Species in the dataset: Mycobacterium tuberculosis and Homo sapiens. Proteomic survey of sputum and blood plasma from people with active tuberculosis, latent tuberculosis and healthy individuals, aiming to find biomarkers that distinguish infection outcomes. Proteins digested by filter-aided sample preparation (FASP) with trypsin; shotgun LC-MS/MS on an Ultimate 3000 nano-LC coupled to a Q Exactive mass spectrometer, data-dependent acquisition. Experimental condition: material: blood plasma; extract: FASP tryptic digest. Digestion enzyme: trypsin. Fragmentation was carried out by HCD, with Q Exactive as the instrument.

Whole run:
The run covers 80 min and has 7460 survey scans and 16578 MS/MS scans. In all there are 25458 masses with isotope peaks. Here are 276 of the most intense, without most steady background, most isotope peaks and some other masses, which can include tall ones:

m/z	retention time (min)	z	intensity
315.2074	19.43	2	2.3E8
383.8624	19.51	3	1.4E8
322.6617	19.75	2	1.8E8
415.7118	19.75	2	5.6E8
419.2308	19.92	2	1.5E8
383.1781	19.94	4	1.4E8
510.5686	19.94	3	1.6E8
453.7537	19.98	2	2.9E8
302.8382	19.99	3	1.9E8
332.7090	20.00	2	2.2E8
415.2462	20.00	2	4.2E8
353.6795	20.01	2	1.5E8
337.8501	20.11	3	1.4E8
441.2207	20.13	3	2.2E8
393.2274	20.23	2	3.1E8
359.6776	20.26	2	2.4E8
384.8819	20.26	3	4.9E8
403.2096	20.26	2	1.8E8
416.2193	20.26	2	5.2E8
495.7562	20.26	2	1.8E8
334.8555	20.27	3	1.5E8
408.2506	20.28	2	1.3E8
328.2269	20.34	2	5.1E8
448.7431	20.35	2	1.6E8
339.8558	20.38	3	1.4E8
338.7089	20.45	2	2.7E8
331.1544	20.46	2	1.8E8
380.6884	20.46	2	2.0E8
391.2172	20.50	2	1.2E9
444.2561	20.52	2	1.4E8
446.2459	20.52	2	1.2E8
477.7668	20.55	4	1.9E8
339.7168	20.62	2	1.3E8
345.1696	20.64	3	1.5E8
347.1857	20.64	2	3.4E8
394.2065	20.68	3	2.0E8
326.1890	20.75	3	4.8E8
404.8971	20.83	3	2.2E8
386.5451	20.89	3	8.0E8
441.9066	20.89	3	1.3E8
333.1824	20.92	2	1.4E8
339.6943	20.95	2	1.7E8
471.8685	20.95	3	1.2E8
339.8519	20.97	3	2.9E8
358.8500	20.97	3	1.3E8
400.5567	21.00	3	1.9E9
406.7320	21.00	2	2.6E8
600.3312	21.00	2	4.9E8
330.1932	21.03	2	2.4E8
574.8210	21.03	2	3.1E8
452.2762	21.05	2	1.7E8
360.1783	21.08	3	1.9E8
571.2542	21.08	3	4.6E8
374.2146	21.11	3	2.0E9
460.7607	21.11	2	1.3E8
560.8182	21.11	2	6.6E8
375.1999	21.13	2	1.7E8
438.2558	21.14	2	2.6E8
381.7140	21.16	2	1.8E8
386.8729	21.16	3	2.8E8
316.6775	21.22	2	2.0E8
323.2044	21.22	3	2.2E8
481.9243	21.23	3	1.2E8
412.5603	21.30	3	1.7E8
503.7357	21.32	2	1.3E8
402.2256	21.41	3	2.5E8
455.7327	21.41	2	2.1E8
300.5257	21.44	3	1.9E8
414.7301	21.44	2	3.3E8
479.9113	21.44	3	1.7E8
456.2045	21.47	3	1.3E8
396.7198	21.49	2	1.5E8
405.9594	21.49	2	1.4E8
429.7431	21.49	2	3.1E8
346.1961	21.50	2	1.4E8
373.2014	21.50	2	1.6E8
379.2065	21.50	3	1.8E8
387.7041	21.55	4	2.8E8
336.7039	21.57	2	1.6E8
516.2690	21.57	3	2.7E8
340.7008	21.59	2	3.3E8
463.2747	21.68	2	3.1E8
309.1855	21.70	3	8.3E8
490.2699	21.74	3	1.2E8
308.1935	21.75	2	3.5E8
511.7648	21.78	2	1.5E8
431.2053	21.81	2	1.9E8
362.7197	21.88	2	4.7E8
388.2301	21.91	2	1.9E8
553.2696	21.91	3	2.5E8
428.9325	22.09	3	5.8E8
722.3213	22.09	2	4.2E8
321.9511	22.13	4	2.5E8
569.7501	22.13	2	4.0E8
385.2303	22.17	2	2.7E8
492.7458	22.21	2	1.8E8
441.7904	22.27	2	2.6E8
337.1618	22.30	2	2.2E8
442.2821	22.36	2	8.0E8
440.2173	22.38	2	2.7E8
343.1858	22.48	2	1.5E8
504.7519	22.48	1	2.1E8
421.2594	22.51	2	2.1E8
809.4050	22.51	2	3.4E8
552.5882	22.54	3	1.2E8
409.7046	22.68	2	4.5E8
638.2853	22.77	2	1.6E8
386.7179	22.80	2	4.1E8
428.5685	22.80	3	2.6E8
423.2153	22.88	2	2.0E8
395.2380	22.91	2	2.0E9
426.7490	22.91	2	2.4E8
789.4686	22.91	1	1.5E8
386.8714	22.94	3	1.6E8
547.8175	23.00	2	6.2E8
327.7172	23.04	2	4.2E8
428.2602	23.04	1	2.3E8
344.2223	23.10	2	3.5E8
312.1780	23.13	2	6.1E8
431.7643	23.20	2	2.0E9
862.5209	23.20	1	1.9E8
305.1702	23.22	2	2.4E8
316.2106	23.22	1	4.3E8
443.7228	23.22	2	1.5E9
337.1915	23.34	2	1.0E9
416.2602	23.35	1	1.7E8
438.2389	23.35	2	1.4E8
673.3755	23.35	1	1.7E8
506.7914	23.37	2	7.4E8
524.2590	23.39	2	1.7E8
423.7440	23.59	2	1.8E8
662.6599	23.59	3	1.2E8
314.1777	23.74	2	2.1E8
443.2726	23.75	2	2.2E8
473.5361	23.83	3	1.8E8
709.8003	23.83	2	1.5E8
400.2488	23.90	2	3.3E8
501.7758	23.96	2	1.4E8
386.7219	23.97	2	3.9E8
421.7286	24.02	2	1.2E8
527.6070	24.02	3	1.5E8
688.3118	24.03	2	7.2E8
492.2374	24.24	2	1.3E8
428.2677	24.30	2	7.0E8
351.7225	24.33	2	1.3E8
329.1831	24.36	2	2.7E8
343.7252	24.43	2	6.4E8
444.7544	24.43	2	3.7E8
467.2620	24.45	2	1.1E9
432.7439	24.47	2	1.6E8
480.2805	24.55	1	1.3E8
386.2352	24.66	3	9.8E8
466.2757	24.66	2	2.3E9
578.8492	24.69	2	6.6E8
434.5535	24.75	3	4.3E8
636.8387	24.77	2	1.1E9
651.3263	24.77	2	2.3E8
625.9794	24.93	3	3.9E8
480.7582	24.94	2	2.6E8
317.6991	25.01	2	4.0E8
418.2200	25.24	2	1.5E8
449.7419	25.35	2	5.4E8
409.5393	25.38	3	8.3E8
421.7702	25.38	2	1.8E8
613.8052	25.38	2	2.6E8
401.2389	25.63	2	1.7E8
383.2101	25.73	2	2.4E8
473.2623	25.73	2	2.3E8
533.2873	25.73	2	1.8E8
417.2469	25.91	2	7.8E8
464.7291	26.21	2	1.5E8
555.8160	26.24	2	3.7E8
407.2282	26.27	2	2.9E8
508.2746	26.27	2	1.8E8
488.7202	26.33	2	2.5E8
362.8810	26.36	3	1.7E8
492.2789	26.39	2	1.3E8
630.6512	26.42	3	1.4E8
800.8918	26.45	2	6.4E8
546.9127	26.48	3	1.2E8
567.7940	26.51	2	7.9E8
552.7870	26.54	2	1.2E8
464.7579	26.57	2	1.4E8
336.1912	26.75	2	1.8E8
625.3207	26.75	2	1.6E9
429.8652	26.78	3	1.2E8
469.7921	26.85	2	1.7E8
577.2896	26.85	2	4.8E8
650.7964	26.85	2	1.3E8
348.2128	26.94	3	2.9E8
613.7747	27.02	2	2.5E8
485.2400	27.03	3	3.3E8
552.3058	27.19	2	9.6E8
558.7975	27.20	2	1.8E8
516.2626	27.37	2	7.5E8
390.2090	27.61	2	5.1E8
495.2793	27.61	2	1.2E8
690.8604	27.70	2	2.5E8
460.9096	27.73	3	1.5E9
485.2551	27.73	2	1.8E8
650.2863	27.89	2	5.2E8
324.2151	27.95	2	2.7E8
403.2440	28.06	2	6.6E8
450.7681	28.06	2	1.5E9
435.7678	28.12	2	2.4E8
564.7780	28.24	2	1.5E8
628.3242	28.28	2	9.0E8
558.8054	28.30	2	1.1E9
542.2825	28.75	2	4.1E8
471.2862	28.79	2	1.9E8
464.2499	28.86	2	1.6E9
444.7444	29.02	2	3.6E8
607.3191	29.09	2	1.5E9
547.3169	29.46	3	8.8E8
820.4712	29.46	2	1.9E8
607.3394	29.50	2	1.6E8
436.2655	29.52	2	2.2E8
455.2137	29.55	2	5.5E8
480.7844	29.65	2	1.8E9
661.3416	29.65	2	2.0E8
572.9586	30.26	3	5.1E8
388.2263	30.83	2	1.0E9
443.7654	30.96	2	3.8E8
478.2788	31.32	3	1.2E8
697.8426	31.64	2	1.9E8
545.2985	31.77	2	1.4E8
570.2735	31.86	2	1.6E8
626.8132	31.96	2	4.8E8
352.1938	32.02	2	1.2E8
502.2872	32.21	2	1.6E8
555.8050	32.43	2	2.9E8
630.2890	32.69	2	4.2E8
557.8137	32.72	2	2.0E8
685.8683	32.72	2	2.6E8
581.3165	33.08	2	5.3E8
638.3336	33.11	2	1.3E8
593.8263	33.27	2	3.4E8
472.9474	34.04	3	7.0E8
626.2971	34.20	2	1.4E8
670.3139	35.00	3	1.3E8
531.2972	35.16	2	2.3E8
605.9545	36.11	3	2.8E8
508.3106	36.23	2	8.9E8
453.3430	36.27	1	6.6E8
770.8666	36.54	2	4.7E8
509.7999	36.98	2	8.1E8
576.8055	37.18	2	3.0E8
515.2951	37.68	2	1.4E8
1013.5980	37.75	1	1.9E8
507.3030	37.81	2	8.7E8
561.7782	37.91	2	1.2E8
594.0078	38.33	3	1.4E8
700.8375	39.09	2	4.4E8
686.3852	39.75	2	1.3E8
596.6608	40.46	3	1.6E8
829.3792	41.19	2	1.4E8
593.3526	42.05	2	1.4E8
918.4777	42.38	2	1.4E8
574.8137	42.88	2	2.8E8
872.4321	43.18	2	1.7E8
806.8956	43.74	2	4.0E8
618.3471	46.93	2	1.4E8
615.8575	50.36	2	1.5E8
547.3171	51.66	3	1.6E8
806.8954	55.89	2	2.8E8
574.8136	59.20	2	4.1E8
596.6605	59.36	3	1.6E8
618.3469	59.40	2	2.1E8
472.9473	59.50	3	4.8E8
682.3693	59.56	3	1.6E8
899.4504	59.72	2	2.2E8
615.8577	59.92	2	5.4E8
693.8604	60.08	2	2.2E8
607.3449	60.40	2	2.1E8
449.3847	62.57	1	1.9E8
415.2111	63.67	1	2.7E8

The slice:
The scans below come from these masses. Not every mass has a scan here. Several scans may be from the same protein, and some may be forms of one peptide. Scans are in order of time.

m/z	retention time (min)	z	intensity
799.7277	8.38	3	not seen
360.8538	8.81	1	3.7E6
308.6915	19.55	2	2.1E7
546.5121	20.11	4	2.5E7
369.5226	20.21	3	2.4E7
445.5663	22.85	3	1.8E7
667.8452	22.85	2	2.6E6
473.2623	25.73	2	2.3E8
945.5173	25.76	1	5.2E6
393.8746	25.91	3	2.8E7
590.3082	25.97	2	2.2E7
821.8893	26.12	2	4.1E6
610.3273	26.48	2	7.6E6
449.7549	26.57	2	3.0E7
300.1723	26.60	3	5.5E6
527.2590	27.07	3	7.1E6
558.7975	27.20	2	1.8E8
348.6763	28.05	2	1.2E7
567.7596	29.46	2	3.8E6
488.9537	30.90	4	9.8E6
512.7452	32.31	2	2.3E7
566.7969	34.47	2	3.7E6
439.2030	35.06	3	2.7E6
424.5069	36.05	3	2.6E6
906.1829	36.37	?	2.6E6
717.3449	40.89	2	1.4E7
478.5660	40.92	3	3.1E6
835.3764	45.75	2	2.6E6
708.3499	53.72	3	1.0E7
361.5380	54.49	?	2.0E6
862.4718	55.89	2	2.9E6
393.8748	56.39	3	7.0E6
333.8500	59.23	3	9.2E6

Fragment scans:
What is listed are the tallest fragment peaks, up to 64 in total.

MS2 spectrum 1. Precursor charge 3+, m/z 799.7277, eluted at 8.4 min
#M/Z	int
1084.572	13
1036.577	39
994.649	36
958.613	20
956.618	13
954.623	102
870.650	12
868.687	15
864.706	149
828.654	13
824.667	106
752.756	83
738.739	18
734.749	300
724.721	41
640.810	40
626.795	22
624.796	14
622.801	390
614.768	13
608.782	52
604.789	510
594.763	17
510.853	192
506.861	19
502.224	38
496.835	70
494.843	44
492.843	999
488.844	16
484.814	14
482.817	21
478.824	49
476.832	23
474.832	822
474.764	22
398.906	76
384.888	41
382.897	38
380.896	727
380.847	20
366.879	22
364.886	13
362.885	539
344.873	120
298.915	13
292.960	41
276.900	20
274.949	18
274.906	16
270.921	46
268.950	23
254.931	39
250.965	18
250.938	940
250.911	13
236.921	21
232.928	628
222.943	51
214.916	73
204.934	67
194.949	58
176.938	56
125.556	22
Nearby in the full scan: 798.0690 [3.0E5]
Best hit: none found

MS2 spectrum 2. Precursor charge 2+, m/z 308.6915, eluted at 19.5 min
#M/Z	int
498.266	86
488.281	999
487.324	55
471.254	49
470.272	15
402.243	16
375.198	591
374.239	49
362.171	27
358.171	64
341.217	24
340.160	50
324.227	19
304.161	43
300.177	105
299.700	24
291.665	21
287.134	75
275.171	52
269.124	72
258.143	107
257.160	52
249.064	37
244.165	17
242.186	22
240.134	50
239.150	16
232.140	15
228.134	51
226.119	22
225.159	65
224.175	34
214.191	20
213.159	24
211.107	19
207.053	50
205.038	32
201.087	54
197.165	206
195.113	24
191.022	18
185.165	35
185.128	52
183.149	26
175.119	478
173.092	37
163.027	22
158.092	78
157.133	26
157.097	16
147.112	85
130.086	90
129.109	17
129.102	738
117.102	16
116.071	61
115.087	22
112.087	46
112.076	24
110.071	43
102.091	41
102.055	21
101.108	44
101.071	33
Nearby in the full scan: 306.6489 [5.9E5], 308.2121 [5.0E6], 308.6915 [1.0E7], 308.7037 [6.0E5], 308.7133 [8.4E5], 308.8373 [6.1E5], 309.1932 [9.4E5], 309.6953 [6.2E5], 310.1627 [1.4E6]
Best hit: no peptide assigned

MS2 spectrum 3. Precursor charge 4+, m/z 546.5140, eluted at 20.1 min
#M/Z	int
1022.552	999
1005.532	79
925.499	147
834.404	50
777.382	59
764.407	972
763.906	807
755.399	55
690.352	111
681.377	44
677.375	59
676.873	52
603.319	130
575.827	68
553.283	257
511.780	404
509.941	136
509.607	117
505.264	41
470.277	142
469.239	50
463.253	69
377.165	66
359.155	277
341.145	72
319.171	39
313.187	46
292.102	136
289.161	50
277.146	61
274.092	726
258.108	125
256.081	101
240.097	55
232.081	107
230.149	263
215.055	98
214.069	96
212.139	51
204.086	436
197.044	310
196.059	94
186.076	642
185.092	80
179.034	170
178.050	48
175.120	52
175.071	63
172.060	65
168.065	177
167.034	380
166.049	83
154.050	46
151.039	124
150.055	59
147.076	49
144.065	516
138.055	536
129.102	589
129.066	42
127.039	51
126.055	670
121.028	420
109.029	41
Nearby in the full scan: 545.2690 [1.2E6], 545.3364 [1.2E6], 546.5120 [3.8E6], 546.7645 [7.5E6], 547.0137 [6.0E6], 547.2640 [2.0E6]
Best hit: SSTTKPPFKPHGSR and O-linked sugar of composition HexNAc1Hex1NeuAc1 (+656.228 Da), position not fixed by the fragments
Match probability: 90%
Other candidates: -
What each peak is: 138.055 oxonium HexNAc fragment, 144.065 oxonium HexNAc fragment, 147.076 a2, 168.065 oxonium HexNAc-2H2O, 175.071 b2, 175.120 y1, 186.076 oxonium HexNAc-H2O, 204.086 oxonium HexNAc, 212.139 int TK-H2O, 230.149 int TK, 258.108 b3-H2O, 274.092 oxonium NeuAc-H2O, 277.146 y5^2, 292.102 oxonium NeuAc, 319.171 y3, 359.155 b4-H2O, 377.165 b4, 463.253 y8^2, 470.277 int KPPF, 505.264 b5, 509.607 Y0^3, 509.941 Y0^3 M+1, 511.780 y9^2, 553.283 y5, 575.827 y10^2, 676.873 y12^2, 677.375 y12^2 M+1, 681.377 y6, 763.906 Y0^2, 764.407 Y0^2 M+1, 925.499 y8, 1005.532 y9-NH3, 1022.552 y9

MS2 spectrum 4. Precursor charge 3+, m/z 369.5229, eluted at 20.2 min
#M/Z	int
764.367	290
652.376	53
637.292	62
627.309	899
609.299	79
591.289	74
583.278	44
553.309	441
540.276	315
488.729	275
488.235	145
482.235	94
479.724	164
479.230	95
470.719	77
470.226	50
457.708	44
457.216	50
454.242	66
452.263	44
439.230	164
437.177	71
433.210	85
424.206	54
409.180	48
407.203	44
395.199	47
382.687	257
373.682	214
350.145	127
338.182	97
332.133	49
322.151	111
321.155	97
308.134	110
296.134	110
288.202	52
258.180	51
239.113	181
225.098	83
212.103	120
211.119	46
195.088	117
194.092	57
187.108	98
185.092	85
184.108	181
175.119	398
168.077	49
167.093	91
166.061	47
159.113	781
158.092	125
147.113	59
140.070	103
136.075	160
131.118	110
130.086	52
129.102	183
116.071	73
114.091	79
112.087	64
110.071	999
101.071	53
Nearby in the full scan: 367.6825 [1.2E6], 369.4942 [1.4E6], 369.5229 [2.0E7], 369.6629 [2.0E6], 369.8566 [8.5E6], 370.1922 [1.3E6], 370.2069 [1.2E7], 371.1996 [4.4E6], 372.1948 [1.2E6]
Best hit: IQTHSTTYR
Match probability: 99%
Other candidates: -
What each peak is: 101.071 imm. Q, 110.071 imm. H, 112.087 imm. R-NH3, 136.075 imm. Y, 158.092 y1-NH3, 175.119 y1, 211.119 int TH-CO, 225.098 int HS, 239.113 int TH, 321.155 y2-NH3, 338.182 y2, 373.682 y6-H2O^2, 382.687 y6^2, 424.206 y7-H2O^2, 433.210 y7^2, 439.230 y3, 488.235 y8-H2O^2, 488.729 y8-NH3^2, 540.276 y4, 609.299 y5-H2O, 627.309 y5, 764.367 y6

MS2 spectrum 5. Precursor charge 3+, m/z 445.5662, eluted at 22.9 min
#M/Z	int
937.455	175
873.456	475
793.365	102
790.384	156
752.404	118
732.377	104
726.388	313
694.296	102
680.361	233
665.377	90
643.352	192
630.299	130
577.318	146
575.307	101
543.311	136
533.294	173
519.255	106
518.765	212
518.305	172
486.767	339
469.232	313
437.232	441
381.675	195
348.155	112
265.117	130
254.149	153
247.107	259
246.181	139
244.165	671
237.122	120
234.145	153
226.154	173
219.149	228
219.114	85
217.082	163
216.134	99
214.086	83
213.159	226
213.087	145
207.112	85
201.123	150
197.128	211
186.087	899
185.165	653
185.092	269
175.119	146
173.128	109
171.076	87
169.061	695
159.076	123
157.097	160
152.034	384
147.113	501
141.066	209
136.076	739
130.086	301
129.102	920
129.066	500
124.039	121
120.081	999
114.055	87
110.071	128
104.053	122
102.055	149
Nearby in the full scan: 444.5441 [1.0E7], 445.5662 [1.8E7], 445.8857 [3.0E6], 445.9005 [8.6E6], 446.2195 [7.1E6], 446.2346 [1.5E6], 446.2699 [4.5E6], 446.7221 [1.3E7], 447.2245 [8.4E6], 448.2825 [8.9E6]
Best hit: GQIVFM(+15.99)NREPK
Match probability: 99%
Other candidates: -
What each peak is: 102.055 imm. E, 104.053 imm. M, 120.081 imm. F, 129.102 y1-H2O, 130.086 y1-NH3, 147.113 y1, 169.061 b2-NH3, 186.087 b2, 226.154 y2-H2O, 244.165 y2, 437.232 y7-CH4SO^2, 469.232 y7^2, 486.767 y8-CH4SO^2, 518.765 y8^2, 543.311 y9-CH4SO^2, 575.307 y9^2, 643.352 y5, 726.388 y6-CH4SO, 790.384 y6, 873.456 y7-CH4SO, 937.455 y7

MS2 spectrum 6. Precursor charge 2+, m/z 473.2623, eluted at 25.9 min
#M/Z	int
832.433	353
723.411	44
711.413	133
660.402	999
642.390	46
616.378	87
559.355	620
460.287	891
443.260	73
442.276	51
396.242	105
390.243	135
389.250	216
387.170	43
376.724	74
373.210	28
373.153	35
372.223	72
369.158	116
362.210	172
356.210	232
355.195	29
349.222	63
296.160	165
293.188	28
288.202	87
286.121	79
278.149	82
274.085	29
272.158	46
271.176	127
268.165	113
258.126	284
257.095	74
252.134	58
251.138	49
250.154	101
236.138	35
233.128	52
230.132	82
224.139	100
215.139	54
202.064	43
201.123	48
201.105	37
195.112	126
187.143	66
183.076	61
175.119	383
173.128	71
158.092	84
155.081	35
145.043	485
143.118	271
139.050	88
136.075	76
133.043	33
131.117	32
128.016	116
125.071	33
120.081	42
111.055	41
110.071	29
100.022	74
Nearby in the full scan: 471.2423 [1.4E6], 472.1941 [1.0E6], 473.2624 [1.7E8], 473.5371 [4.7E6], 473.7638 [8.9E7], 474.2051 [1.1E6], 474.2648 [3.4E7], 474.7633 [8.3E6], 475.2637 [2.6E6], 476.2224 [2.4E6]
Best hit: MPGTVATLR
Match probability: 99%
Other candidates: -
What each peak is: 155.081 int PG, 158.092 y1-NH3, 173.128 int TV-CO, 175.119 y1, 187.143 int TL-CO, 201.105 a2, 201.123 int TV, 215.139 int TL, 258.126 a3, 271.176 y2-NH3, 272.158 int TVA, 286.121 b3, 288.202 y2, 355.195 int PGTV, 369.158 b4-H2O, 372.223 y3-NH3, 373.210 int TVAT, 387.170 b4, 389.250 y3, 442.276 y4-H2O, 443.260 y4-NH3, 460.287 y4, 559.355 y5, 642.390 y6-H2O, 660.402 y6

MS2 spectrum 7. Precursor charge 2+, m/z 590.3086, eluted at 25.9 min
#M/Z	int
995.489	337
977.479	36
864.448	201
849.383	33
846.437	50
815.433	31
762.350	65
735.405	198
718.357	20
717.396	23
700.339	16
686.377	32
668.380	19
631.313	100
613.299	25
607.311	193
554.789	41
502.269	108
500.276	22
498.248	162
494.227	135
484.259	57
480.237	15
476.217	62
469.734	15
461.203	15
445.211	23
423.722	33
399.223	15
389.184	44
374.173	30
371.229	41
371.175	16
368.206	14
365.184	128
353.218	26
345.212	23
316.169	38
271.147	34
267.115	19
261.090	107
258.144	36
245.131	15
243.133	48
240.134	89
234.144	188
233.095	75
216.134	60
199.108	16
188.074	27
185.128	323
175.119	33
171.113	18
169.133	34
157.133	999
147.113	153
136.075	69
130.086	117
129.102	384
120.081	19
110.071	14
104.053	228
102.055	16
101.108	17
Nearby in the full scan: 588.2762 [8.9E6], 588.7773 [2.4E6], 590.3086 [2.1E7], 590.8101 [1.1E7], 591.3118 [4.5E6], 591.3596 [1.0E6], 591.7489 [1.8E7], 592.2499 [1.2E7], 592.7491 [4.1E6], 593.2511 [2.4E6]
Best hit: AIMEKLEMSK
Match probability: 99%
Other candidates: -
What each peak is: 101.108 imm. K, 102.055 imm. E, 104.053 imm. M, 129.102 y1-H2O, 130.086 y1-NH3, 147.113 y1, 157.133 a2, 185.128 b2, 216.134 y2-H2O, 233.095 int ME-CO, 234.144 y2, 240.134 int EK-H2O, 243.133 int LE, 245.131 int IM, 258.144 int EK, 261.090 int ME, 316.169 b3, 353.218 int EKL-H2O, 365.184 y3, 368.206 y6^2, 371.175 int MEK-H2O, 371.229 int EKL, 374.173 int IME, 389.184 int MEK, 423.722 y7-H2O^2, 445.211 b4, 461.203 int LEMS, 476.217 y4-H2O, 494.227 y4, 498.248 y8^2, 502.269 int IMEK, 554.789 y9^2, 607.311 y5, 668.380 b6-H2O, 717.396 y6-H2O, 735.405 y6, 815.433 b7, 846.437 y7-H2O, 864.448 y7, 977.479 y8-H2O, 995.489 y8

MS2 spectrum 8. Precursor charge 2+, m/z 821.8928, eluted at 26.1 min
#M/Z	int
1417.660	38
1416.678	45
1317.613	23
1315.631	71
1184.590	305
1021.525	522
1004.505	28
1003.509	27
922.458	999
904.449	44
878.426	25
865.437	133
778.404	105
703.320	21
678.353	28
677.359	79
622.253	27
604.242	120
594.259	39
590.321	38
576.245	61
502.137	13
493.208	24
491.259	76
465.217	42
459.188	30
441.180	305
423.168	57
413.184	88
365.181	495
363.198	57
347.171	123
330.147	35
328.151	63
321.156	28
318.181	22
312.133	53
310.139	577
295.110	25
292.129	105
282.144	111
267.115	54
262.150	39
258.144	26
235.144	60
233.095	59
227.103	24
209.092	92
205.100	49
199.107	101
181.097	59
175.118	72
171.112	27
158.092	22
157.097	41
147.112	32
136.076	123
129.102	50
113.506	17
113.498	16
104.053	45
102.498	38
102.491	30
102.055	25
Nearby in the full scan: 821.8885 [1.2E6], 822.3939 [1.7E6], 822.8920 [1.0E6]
Best hit: EPTMYVGSTSVQTSR
Match probability: 99%
Other candidates: -
What each peak is: 102.055 a1, 104.053 imm. M, 129.102 int VG-CO, 136.076 imm. Y, 157.097 int VG, 158.092 y1-NH3, 175.118 y1, 199.107 a2, 205.100 int TM-CO, 209.092 b2-H2O, 227.103 b2, 233.095 int TM, 262.150 y2, 267.115 int MY-CO, 295.110 int MY, 310.139 b3-H2O, 328.151 b3, 330.147 int PTM, 363.198 y3, 441.180 b4-H2O, 459.188 b4, 491.259 y4, 493.208 int PTMY, 590.321 y5, 594.259 a5, 604.242 b5-H2O, 622.253 b5, 677.359 y6, 778.404 y7, 865.437 y8, 904.449 y9-H2O, 922.458 y9, 1003.509 y10-H2O, 1004.505 y10-NH3, 1021.525 y10, 1184.590 y11, 1315.631 y12, 1416.678 y13

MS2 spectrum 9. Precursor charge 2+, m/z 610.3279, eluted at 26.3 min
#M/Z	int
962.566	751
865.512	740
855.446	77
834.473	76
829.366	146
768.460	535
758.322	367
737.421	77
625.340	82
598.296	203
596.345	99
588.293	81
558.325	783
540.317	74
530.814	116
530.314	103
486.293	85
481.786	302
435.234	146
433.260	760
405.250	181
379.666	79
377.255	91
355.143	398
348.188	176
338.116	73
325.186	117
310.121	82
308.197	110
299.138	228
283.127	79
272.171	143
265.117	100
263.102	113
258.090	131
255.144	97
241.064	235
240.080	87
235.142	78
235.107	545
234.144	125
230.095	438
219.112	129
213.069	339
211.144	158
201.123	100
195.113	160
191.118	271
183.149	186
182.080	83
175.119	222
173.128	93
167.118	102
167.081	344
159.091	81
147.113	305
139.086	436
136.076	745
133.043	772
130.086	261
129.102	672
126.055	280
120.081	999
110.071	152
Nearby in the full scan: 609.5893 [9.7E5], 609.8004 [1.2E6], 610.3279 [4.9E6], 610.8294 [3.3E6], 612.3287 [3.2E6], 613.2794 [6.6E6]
Best hit: C(+57.02)PPPPLPINSK
Match probability: 99%
Other candidates: -
What each peak is: 129.102 y1-H2O, 130.086 y1-NH3, 133.043 a1, 147.113 y1, 167.118 int PP-CO, 183.149 int PL-CO, 195.113 int PP, 211.144 int PL, 230.095 a2, 234.144 y2, 240.080 b2-H2O, 258.090 b2, 308.197 int PPL, 325.186 int PIN, 348.188 y3, 355.143 b3, 405.250 int PPPL, 433.260 y8^2, 481.786 y9^2, 530.314 y10^2, 530.814 y10^2 M+1, 540.317 y5-H2O, 558.325 y5, 768.460 y7, 865.512 y8, 962.566 y9

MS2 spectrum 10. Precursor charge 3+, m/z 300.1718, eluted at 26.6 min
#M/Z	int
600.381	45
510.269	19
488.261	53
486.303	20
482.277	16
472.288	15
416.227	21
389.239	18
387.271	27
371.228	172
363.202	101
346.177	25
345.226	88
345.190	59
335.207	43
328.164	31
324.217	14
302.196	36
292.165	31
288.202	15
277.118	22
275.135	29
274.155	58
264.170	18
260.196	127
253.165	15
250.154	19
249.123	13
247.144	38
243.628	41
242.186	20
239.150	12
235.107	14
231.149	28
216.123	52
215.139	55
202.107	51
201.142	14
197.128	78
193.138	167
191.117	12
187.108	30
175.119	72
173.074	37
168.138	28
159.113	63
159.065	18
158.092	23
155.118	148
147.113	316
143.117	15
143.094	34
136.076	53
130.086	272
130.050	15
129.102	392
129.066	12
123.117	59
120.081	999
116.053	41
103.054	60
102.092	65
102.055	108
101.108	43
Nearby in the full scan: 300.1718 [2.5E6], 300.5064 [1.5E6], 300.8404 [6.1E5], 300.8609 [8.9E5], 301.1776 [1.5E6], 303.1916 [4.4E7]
Best hit: KYAFELK
Match probability: 99%
Other candidates: -
What each peak is: 101.108 a1, 102.055 imm. E, 120.081 imm. F, 129.102 y1-H2O, 130.086 y1-NH3, 136.076 imm. Y, 147.113 y1, 235.107 int YA, 242.186 y2-H2O, 249.123 int FE-CO, 260.196 y2, 264.170 a2, 274.155 b2-H2O, 275.135 b2-NH3, 277.118 int FE, 292.165 b2, 335.207 a3, 345.190 b3-H2O, 346.177 b3-NH3, 363.202 b3, 371.228 y3-H2O, 389.239 y3, 482.277 a4, 510.269 b4

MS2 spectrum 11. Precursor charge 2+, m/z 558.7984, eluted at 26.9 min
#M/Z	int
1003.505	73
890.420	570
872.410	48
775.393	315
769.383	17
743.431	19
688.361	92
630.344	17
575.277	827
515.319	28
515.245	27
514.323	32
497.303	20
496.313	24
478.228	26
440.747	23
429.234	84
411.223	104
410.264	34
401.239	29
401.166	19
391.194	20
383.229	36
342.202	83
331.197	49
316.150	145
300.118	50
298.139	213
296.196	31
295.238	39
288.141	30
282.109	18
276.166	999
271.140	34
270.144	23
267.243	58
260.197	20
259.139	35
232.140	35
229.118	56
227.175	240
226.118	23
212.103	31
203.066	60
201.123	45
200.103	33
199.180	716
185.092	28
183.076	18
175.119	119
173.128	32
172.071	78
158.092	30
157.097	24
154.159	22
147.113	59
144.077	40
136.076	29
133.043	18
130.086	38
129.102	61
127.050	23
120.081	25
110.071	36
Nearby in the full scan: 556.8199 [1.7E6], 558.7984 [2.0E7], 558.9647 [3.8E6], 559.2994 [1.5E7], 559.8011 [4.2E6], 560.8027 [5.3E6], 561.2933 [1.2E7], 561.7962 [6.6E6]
Best hit: LLDSLPSDTR
Match probability: 99%
Other candidates: -
What each peak is: 157.097 int PS-CO, 158.092 y1-NH3, 173.128 int SL-CO, 175.119 y1, 185.092 int PS, 199.180 a2, 201.123 int SL, 203.066 int DS, 227.175 b2, 229.118 int LD, 259.139 y2-NH3, 276.166 y2, 282.109 int PSD-H2O, 288.141 y5^2, 298.139 int LDS-H2O, 300.118 int PSD, 316.150 int LDS, 342.202 b3, 391.194 y3, 401.166 int PSDT, 401.239 a4, 411.223 b4-H2O, 429.234 b4, 478.228 y4, 575.277 y5, 688.361 y6, 775.393 y7, 872.410 y8-H2O, 890.420 y8, 1003.505 y9
Likely interfering peptide: NGVAQEPVHLDSPAIK, charge 3, m/z 558.96; its peaks: 147.113 y1, 172.071 b2, 260.197 y2, 271.140 b3, 515.319 y5, 630.344 y6, 743.431 y7

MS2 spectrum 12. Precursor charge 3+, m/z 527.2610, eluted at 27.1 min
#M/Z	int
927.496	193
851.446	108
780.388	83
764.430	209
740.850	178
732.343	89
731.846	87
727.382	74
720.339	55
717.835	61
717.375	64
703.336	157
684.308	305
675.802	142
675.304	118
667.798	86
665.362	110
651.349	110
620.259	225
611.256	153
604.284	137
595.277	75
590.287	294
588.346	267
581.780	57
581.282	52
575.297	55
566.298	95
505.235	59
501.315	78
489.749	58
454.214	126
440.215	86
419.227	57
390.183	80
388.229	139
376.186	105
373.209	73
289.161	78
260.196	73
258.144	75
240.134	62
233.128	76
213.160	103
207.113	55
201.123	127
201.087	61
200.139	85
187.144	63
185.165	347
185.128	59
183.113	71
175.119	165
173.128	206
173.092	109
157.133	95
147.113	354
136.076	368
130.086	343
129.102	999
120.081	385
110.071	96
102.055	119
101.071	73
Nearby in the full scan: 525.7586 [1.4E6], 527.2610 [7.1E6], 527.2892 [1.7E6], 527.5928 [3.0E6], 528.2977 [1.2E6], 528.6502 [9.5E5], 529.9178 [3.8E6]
Best hit: VLSLAQEQVGGSPEK with a potassium ion in place of a proton (+37.956 Da); the site is not settled
Match probability: 40%
Other candidates: -
What each peak is: 101.071 imm. Q, 102.055 imm. E, 129.102 y1-H2O, 130.086 y1-NH3, 147.113 y1, 185.165 a2, 213.160 b2, 258.144 y2-H2O, 373.209 y3, 675.304 y13-H2O^2, 675.802 y13-NH3^2, 684.308 y13^2, 731.846 y14-H2O^2, 732.343 y14-NH3^2, 740.850 y14^2

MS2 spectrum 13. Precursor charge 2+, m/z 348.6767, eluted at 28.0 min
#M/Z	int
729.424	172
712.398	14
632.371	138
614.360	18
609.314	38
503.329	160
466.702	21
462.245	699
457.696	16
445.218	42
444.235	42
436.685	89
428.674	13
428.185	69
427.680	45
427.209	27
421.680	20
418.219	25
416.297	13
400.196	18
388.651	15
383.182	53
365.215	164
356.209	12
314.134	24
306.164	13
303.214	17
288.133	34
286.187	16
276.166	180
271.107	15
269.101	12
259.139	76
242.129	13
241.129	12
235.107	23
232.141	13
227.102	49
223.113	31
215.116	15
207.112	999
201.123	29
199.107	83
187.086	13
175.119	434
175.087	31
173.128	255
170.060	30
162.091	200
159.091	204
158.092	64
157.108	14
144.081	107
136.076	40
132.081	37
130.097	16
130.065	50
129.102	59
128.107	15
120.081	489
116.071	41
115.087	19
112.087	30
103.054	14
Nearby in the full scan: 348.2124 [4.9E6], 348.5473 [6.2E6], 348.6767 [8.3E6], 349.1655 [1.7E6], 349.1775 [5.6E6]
Best hit: none found

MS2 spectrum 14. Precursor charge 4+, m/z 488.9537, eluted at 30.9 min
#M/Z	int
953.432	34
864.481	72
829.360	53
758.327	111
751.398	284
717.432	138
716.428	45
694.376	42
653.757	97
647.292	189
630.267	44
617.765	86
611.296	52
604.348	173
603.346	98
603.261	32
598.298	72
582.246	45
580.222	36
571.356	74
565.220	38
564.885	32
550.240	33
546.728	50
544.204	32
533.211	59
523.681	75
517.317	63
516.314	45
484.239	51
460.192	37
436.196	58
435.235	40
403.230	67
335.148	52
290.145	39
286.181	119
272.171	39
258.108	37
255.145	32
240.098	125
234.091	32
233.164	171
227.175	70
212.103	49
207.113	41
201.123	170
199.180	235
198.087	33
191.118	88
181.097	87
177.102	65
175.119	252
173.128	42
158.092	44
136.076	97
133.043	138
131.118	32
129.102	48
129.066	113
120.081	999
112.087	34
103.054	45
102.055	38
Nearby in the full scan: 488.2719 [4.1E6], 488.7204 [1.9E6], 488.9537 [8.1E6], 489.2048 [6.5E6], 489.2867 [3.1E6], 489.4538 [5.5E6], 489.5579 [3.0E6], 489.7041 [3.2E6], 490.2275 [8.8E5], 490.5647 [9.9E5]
Best hit: FLC(+57.02)TGGVSPYADPNTC(+57.02)R plus a calcium ion in place of two protons (+37.947 Da), site not determined
Match probability: 40%
Other candidates: -
What each peak is: 112.087 imm. R-NH3, 120.081 imm. F, 133.043 imm. C(cam), 136.076 imm. Y, 158.092 y1-NH3, 175.119 y1, 233.164 a2, 335.148 y2, 436.196 y3, 533.211 y4-NH3, 550.240 y4, 630.267 y5-NH3, 647.292 y5

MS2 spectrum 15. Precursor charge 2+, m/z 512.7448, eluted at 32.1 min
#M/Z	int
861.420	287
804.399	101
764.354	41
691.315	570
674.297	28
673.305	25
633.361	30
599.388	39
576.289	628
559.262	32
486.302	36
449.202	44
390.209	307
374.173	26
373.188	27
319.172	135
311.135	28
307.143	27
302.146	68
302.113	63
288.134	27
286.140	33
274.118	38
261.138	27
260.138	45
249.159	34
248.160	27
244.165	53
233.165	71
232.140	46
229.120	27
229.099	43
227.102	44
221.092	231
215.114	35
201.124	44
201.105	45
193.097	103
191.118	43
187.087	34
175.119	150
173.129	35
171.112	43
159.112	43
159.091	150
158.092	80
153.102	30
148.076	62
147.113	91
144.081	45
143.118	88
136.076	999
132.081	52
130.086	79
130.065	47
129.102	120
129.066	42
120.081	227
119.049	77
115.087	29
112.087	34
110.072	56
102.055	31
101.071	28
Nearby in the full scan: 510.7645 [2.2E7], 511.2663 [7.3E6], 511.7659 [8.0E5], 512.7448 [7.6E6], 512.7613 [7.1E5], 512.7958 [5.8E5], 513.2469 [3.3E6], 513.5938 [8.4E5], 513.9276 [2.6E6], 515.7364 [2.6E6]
Best hit: YGIDWASGR
Match probability: 99%
Other candidates: -
What each peak is: 112.087 imm. R-NH3, 136.076 imm. Y, 143.118 int GI-CO, 158.092 y1-NH3, 159.091 imm. W, 171.112 int GI, 175.119 y1, 193.097 a2, 201.124 int ID-CO, 215.114 y2-NH3, 221.092 b2, 229.120 int ID, 232.140 y2, 274.118 int DW-CO, 286.140 int GID, 302.113 int DW, 302.146 y3-NH3, 319.172 y3, 390.209 y4, 449.202 b4, 559.262 y5-NH3, 576.289 y5, 673.305 y6-H2O, 691.315 y6, 804.399 y7, 861.420 y8

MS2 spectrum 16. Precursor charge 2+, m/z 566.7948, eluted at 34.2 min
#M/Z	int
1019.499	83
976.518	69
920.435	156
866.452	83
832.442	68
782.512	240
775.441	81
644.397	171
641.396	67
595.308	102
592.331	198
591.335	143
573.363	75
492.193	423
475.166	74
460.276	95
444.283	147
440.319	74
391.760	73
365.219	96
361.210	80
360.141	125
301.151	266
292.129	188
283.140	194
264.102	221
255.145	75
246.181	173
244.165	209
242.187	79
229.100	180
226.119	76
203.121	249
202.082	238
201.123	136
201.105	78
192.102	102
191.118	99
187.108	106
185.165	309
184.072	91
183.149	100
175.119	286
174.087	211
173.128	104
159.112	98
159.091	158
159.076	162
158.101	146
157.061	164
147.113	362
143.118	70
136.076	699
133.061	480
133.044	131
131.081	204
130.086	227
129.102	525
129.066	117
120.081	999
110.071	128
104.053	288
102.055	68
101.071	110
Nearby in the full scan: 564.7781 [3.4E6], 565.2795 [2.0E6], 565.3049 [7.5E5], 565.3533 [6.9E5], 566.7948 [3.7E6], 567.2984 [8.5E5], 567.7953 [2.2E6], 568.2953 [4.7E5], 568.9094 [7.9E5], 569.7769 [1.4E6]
Best hit: NSVIKVPMMN
Match probability: 99%
Other candidates: -
What each peak is: 104.053 imm. M, 133.061 y1, 174.087 a2, 184.072 b2-H2O, 202.082 b2, 264.102 y2, 283.140 b3-H2O, 301.151 b3, 360.141 int PMM, 440.319 int VIKV, 475.166 y4-NH3, 492.193 y4, 641.396 b6, 832.442 y7

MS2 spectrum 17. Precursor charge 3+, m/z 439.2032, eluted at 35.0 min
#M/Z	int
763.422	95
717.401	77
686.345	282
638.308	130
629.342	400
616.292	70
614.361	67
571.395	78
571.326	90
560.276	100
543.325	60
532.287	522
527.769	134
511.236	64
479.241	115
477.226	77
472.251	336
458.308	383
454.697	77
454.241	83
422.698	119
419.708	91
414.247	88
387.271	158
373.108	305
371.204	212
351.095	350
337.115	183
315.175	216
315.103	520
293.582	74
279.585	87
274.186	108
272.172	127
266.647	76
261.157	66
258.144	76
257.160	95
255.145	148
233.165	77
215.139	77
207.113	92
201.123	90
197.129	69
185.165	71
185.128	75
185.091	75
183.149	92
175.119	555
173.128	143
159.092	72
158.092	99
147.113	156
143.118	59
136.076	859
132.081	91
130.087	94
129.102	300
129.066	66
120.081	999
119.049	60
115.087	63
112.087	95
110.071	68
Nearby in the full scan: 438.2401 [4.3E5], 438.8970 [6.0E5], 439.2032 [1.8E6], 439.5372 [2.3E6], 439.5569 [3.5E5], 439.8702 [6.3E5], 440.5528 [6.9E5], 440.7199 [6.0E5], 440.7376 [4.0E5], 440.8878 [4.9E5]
Best hit: TNFDNDIALVR with a calcium ion in place of two protons (+37.947 Da); the site is not settled
Match probability: 90%
Other candidates: -
What each peak is: 112.087 imm. R-NH3, 120.081 imm. F, 158.092 y1-NH3, 175.119 y1, 257.160 y2-NH3, 274.186 y2, 387.271 y3, 419.708 y7^2, 458.308 y4, 477.226 y8^2, 571.395 y5

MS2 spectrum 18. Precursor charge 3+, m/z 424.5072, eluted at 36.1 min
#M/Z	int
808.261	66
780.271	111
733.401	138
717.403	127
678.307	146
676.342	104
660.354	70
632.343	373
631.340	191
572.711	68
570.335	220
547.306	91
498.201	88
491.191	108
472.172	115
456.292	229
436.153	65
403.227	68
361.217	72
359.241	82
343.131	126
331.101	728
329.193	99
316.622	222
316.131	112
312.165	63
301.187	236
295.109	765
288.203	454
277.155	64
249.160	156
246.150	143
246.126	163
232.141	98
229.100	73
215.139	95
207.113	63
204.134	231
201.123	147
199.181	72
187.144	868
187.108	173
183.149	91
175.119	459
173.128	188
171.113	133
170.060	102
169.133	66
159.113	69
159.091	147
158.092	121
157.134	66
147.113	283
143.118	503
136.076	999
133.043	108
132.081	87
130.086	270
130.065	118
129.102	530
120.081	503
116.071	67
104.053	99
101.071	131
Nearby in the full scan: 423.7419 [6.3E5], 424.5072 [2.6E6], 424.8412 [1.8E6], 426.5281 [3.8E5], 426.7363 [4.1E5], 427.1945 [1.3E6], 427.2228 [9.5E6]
Best hit: C(+57.02)LAYDFYPGK with a calcium ion in place of two protons (+37.947 Da); the site is not settled
Match probability: 40%
Other candidates: -
What each peak is: 120.081 imm. F, 129.102 y1-H2O, 130.086 y1-NH3, 133.043 a1, 136.076 imm. Y, 147.113 y1, 187.108 y2-NH3, 204.134 y2, 246.126 a2, 301.187 y3, 491.191 y8-NH3^2, 780.271 a6, 808.261 b6

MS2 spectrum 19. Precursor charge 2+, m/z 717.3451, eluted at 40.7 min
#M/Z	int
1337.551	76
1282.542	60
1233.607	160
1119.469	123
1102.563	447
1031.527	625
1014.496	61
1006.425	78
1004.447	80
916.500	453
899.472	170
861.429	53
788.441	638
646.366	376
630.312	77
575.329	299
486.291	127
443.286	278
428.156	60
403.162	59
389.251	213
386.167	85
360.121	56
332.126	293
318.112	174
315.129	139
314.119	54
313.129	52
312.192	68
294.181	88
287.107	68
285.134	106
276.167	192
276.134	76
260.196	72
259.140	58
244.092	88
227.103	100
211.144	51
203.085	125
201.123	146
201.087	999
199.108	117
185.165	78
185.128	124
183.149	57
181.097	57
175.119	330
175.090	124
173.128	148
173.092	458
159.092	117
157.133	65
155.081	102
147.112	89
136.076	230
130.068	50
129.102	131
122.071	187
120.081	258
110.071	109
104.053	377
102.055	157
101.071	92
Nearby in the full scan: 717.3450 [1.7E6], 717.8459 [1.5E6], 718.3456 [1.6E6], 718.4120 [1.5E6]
Best hit: AEMADQAAAWLTR
Match probability: 99%
Other candidates: -
What each peak is: 101.071 imm. Q, 102.055 imm. E, 104.053 imm. M, 159.092 imm. W, 173.092 a2, 175.090 int MA-CO, 175.119 y1, 201.087 b2, 203.085 int MA, 244.092 int DQ, 259.140 y2-NH3, 276.167 y2, 314.119 b3-H2O, 315.129 int ADQ, 318.112 int MAD, 332.126 b3, 386.167 int ADQA, 389.251 y3, 403.162 b4, 575.329 y4, 646.366 y5, 788.441 y7, 899.472 y8-NH3, 916.500 y8, 1014.496 y9-NH3, 1031.527 y9, 1102.563 y10, 1233.607 y11

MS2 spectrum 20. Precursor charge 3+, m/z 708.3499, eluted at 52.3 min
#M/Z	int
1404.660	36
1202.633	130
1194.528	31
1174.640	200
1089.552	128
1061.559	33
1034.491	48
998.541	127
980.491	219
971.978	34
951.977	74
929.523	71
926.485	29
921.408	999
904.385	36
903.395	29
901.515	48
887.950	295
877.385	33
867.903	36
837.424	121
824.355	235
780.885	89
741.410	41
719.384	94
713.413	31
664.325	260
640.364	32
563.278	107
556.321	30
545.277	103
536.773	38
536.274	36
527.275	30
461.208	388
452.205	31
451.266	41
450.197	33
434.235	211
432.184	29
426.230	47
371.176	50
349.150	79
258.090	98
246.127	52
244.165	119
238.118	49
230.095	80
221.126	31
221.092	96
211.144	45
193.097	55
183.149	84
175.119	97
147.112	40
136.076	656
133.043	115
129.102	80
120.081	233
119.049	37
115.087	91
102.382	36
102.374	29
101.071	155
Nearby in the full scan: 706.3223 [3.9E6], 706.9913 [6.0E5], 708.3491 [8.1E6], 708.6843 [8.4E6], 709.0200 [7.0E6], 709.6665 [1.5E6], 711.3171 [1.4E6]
Best hit: YGQTIRPIC(+57.02)LPC(+57.02)TEGTTR
Match probability: 99%
Other candidates: -
What each peak is: 101.071 imm. Q, 133.043 imm. C(cam), 136.076 imm. Y, 175.119 y1, 183.149 int PI-CO, 193.097 a2, 211.144 int PI, 221.092 b2, 230.095 int PC(+57.02)-CO, 258.090 int PC(+57.02), 349.150 b3, 371.176 int PIC(+57.02), 432.184 b4-H2O, 434.235 y4, 450.197 b4, 452.205 y8-H2O^2, 461.208 y8^2, 527.275 int RPIC(+57.02), 536.274 b9-H2O^2, 536.773 b9-H2O^2 M+1, 545.277 b9^2, 563.278 b5, 664.325 y6, 719.384 b6, 780.885 b13^2, 824.355 y7, 837.424 y14^2, 887.950 y15^2, 903.395 y8-H2O, 904.385 y8-NH3, 921.408 y8, 929.523 b8, 951.977 y16^2, 971.978 y17-NH3^2, 980.491 y17^2, 1034.491 y9, 1061.559 a9, 1089.552 b9, 1174.640 a10, 1194.528 y10, 1202.633 b10, 1404.660 y12

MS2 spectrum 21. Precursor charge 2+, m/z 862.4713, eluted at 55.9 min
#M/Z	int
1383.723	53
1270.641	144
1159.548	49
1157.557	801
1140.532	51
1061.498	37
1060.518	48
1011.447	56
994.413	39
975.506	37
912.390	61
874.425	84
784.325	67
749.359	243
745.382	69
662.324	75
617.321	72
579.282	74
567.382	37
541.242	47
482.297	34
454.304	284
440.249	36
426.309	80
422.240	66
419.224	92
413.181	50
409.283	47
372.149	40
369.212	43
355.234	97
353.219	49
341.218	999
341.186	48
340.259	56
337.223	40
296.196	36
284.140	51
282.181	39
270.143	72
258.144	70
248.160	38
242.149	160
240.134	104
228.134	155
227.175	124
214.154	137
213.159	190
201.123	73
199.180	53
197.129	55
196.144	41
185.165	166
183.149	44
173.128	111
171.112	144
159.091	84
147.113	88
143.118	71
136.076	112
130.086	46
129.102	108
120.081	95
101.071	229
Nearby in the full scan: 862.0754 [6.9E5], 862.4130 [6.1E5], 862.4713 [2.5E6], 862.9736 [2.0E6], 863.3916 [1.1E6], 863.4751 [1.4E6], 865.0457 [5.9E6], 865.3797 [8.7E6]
Best hit: IVQILPWEQNEQVK
Match probability: 99%
Other candidates: -
What each peak is: 101.071 imm. Q, 129.102 y1-H2O, 130.086 y1-NH3, 147.113 y1, 159.091 imm. W, 185.165 a2, 199.180 int IL-CO, 213.159 b2, 214.154 int QI-CO, 227.175 int IL, 228.134 int VQ, 242.149 int QI, 284.140 int PW, 341.218 b3, 355.234 int QIL, 372.149 int EQN, 413.181 int PWE, 426.309 a4, 454.304 b4, 541.242 int PWEQ, 567.382 b5, 579.282 y9^2, 617.321 y5, 745.382 y6, 784.325 int PWEQNE, 874.425 y7, 1140.532 y9-NH3, 1157.557 y9, 1270.641 y10, 1383.723 y11

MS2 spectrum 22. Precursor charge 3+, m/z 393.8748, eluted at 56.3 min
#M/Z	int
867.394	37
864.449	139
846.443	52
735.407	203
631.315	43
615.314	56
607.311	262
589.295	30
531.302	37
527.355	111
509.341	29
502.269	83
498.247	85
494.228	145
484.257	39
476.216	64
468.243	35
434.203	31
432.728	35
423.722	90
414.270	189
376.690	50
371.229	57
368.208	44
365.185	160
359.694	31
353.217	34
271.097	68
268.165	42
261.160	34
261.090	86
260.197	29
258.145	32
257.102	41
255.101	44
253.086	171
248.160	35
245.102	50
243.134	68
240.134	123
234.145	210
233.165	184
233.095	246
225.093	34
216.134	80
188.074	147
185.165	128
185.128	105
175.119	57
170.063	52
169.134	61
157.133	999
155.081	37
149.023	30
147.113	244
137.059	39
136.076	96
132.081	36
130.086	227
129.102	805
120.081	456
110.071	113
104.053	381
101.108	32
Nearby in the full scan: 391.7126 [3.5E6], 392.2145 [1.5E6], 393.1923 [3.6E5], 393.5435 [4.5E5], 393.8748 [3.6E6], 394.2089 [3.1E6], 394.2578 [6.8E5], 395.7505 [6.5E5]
The same neutral mass as scan 7, in a different charge state, but 30 min later. Shared peaks include that scan's y2, y3, y4, y5, y6, y6^2, y7 and y8^2.
Best hit: AIMEKLEMSK
Match probability: 99%
Other candidates: -
What each peak is: 101.108 imm. K, 104.053 imm. M, 129.102 y1-H2O, 130.086 y1-NH3, 147.113 y1, 157.133 a2, 185.128 b2, 216.134 y2-H2O, 233.095 int ME-CO, 234.145 y2, 240.134 int EK-H2O, 243.134 int LE, 258.145 int EK, 261.090 int ME, 353.217 int EKL-H2O, 359.694 y6-NH3^2, 365.185 y3, 368.208 y6^2, 371.229 int EKL, 423.722 y7-H2O^2, 432.728 y7^2, 476.216 y4-H2O, 494.228 y4, 498.247 y8^2, 502.269 int IMEK, 589.295 y5-H2O, 607.311 y5, 735.407 y6, 846.443 y7-H2O, 864.449 y7

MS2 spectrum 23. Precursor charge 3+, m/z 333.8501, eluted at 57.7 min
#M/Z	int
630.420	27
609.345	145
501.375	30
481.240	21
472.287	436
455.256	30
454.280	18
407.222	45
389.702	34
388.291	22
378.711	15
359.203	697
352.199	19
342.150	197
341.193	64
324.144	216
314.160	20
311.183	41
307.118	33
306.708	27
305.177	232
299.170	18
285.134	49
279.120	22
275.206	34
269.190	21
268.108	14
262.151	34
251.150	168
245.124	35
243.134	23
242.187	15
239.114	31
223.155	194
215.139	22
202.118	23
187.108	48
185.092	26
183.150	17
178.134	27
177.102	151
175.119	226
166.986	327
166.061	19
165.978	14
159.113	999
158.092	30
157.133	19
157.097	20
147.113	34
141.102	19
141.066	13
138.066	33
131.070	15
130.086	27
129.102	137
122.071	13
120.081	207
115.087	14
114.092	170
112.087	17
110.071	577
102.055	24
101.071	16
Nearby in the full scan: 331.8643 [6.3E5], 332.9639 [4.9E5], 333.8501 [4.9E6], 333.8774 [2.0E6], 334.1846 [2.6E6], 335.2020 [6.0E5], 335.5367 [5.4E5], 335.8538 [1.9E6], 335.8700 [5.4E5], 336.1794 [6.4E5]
Best hit: SVGFHLPSR
Match probability: 99%
Other candidates: -
What each peak is: 110.071 imm. H, 112.087 imm. R-NH3, 120.081 imm. F, 129.102 int VG-CO, 157.097 int VG, 158.092 y1-NH3, 159.113 a2, 175.119 y1, 185.092 int PS, 187.108 b2, 223.155 int HL-CO, 245.124 y2-NH3, 251.150 int HL, 262.151 y2, 285.134 int FH, 305.177 y5^2, 341.193 y3-H2O, 359.203 y3, 378.711 y6^2, 407.222 y7^2, 454.280 y4-H2O, 455.256 y4-NH3, 472.287 y4, 609.345 y5

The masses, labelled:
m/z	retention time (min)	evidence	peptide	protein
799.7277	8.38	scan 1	no label	-
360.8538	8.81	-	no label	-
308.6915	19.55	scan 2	no label	-
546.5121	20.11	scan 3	SSTTKPPFKPHGSR, carrying O-linked sugar of composition HexNAc1Hex1NeuAc1 (+656.228 Da) at an undetermined site	HRG
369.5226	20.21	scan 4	IQTHSTTYR	F13B
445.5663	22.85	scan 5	GQIVFM(+15.99)NREPK	C4B (or a close relative)
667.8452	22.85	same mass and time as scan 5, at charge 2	GQIVFM(+15.99)NREPK	C4B (or a close relative)
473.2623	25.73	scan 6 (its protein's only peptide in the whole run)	MPGTVATLR	TMEM198 (rests on one peptide)
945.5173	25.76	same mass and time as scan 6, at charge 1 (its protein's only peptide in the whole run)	MPGTVATLR	TMEM198 (rests on one peptide)
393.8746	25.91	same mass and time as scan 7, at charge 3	AIMEKLEMSK	SERPING1
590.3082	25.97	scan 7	AIMEKLEMSK	SERPING1
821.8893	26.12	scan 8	EPTMYVGSTSVQTSR	C1S
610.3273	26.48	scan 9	C(+57.02)PPPPLPINSK	F13B
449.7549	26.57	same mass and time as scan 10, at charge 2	KYAFELK	C9 (or a close relative)
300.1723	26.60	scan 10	KYAFELK	C9 (or a close relative)
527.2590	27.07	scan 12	VLSLAQEQVGGSPEK with a potassium ion in place of a proton (+37.956 Da); the site is not settled (only a guess)	C4B (or a close relative), if the peptide is right
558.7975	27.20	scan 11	LLDSLPSDTR	SERPING1
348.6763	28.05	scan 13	no label	-
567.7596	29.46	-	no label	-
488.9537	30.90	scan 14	FLC(+57.02)TGGVSPYADPNTC(+57.02)R and a calcium ion in place of two protons (+37.947 Da), position not fixed by the fragments (only a guess)	CFB, if the peptide is right
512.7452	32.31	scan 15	YGIDWASGR	FCN3
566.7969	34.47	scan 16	NSVIKVPMMN	SERPING1
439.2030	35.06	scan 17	TNFDNDIALVR and a calcium ion in place of two protons (+37.947 Da), position not fixed by the fragments	C1S
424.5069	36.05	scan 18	C(+57.02)LAYDFYPGK with a calcium ion in place of two protons (+37.947 Da) (unlocalised) (only a guess)	AZGP1, if the peptide is right
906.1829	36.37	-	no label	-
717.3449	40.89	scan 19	AEMADQAAAWLTR	C4B
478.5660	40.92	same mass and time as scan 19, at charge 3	AEMADQAAAWLTR	C4B
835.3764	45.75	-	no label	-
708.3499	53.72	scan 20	YGQTIRPIC(+57.02)LPC(+57.02)TEGTTR	CFB
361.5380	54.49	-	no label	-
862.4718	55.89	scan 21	IVQILPWEQNEQVK	APOB
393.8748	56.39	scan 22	AIMEKLEMSK	SERPING1
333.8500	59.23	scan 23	SVGFHLPSR	APOB

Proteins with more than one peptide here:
- Scans 4 and 9: 2 peptides of Coagulation factor XIII B chain (F13B, P05160). These scans cover residues 274-293 of its 661 residues.
- Scans 5 and 19: 2 peptides of Complement C4-B (C4B, P0C0L5). These scans cover residues 513-523 and 1279-1291 of its 1744 residues. 1 of the peptides could also come from a close relative. Scan 12 may belong here too.
- Scans 7, 11, 16 and 22: 3 peptides of Plasma protease C1 inhibitor (SERPING1, P05155). These scans cover residues 277-286, 317-326 and 381-390 of its 500 residues.
- Scans 8 and 17: 2 peptides of Complement C1s subcomponent (C1S, P09871). These scans cover residues 482-496 and 524-534 of its 688 residues.
- Scans 21 and 23: 2 peptides of Apolipoprotein B-100 (APOB, P04114). These scans cover residues 577-590 and 1325-1333 of its 4563 residues.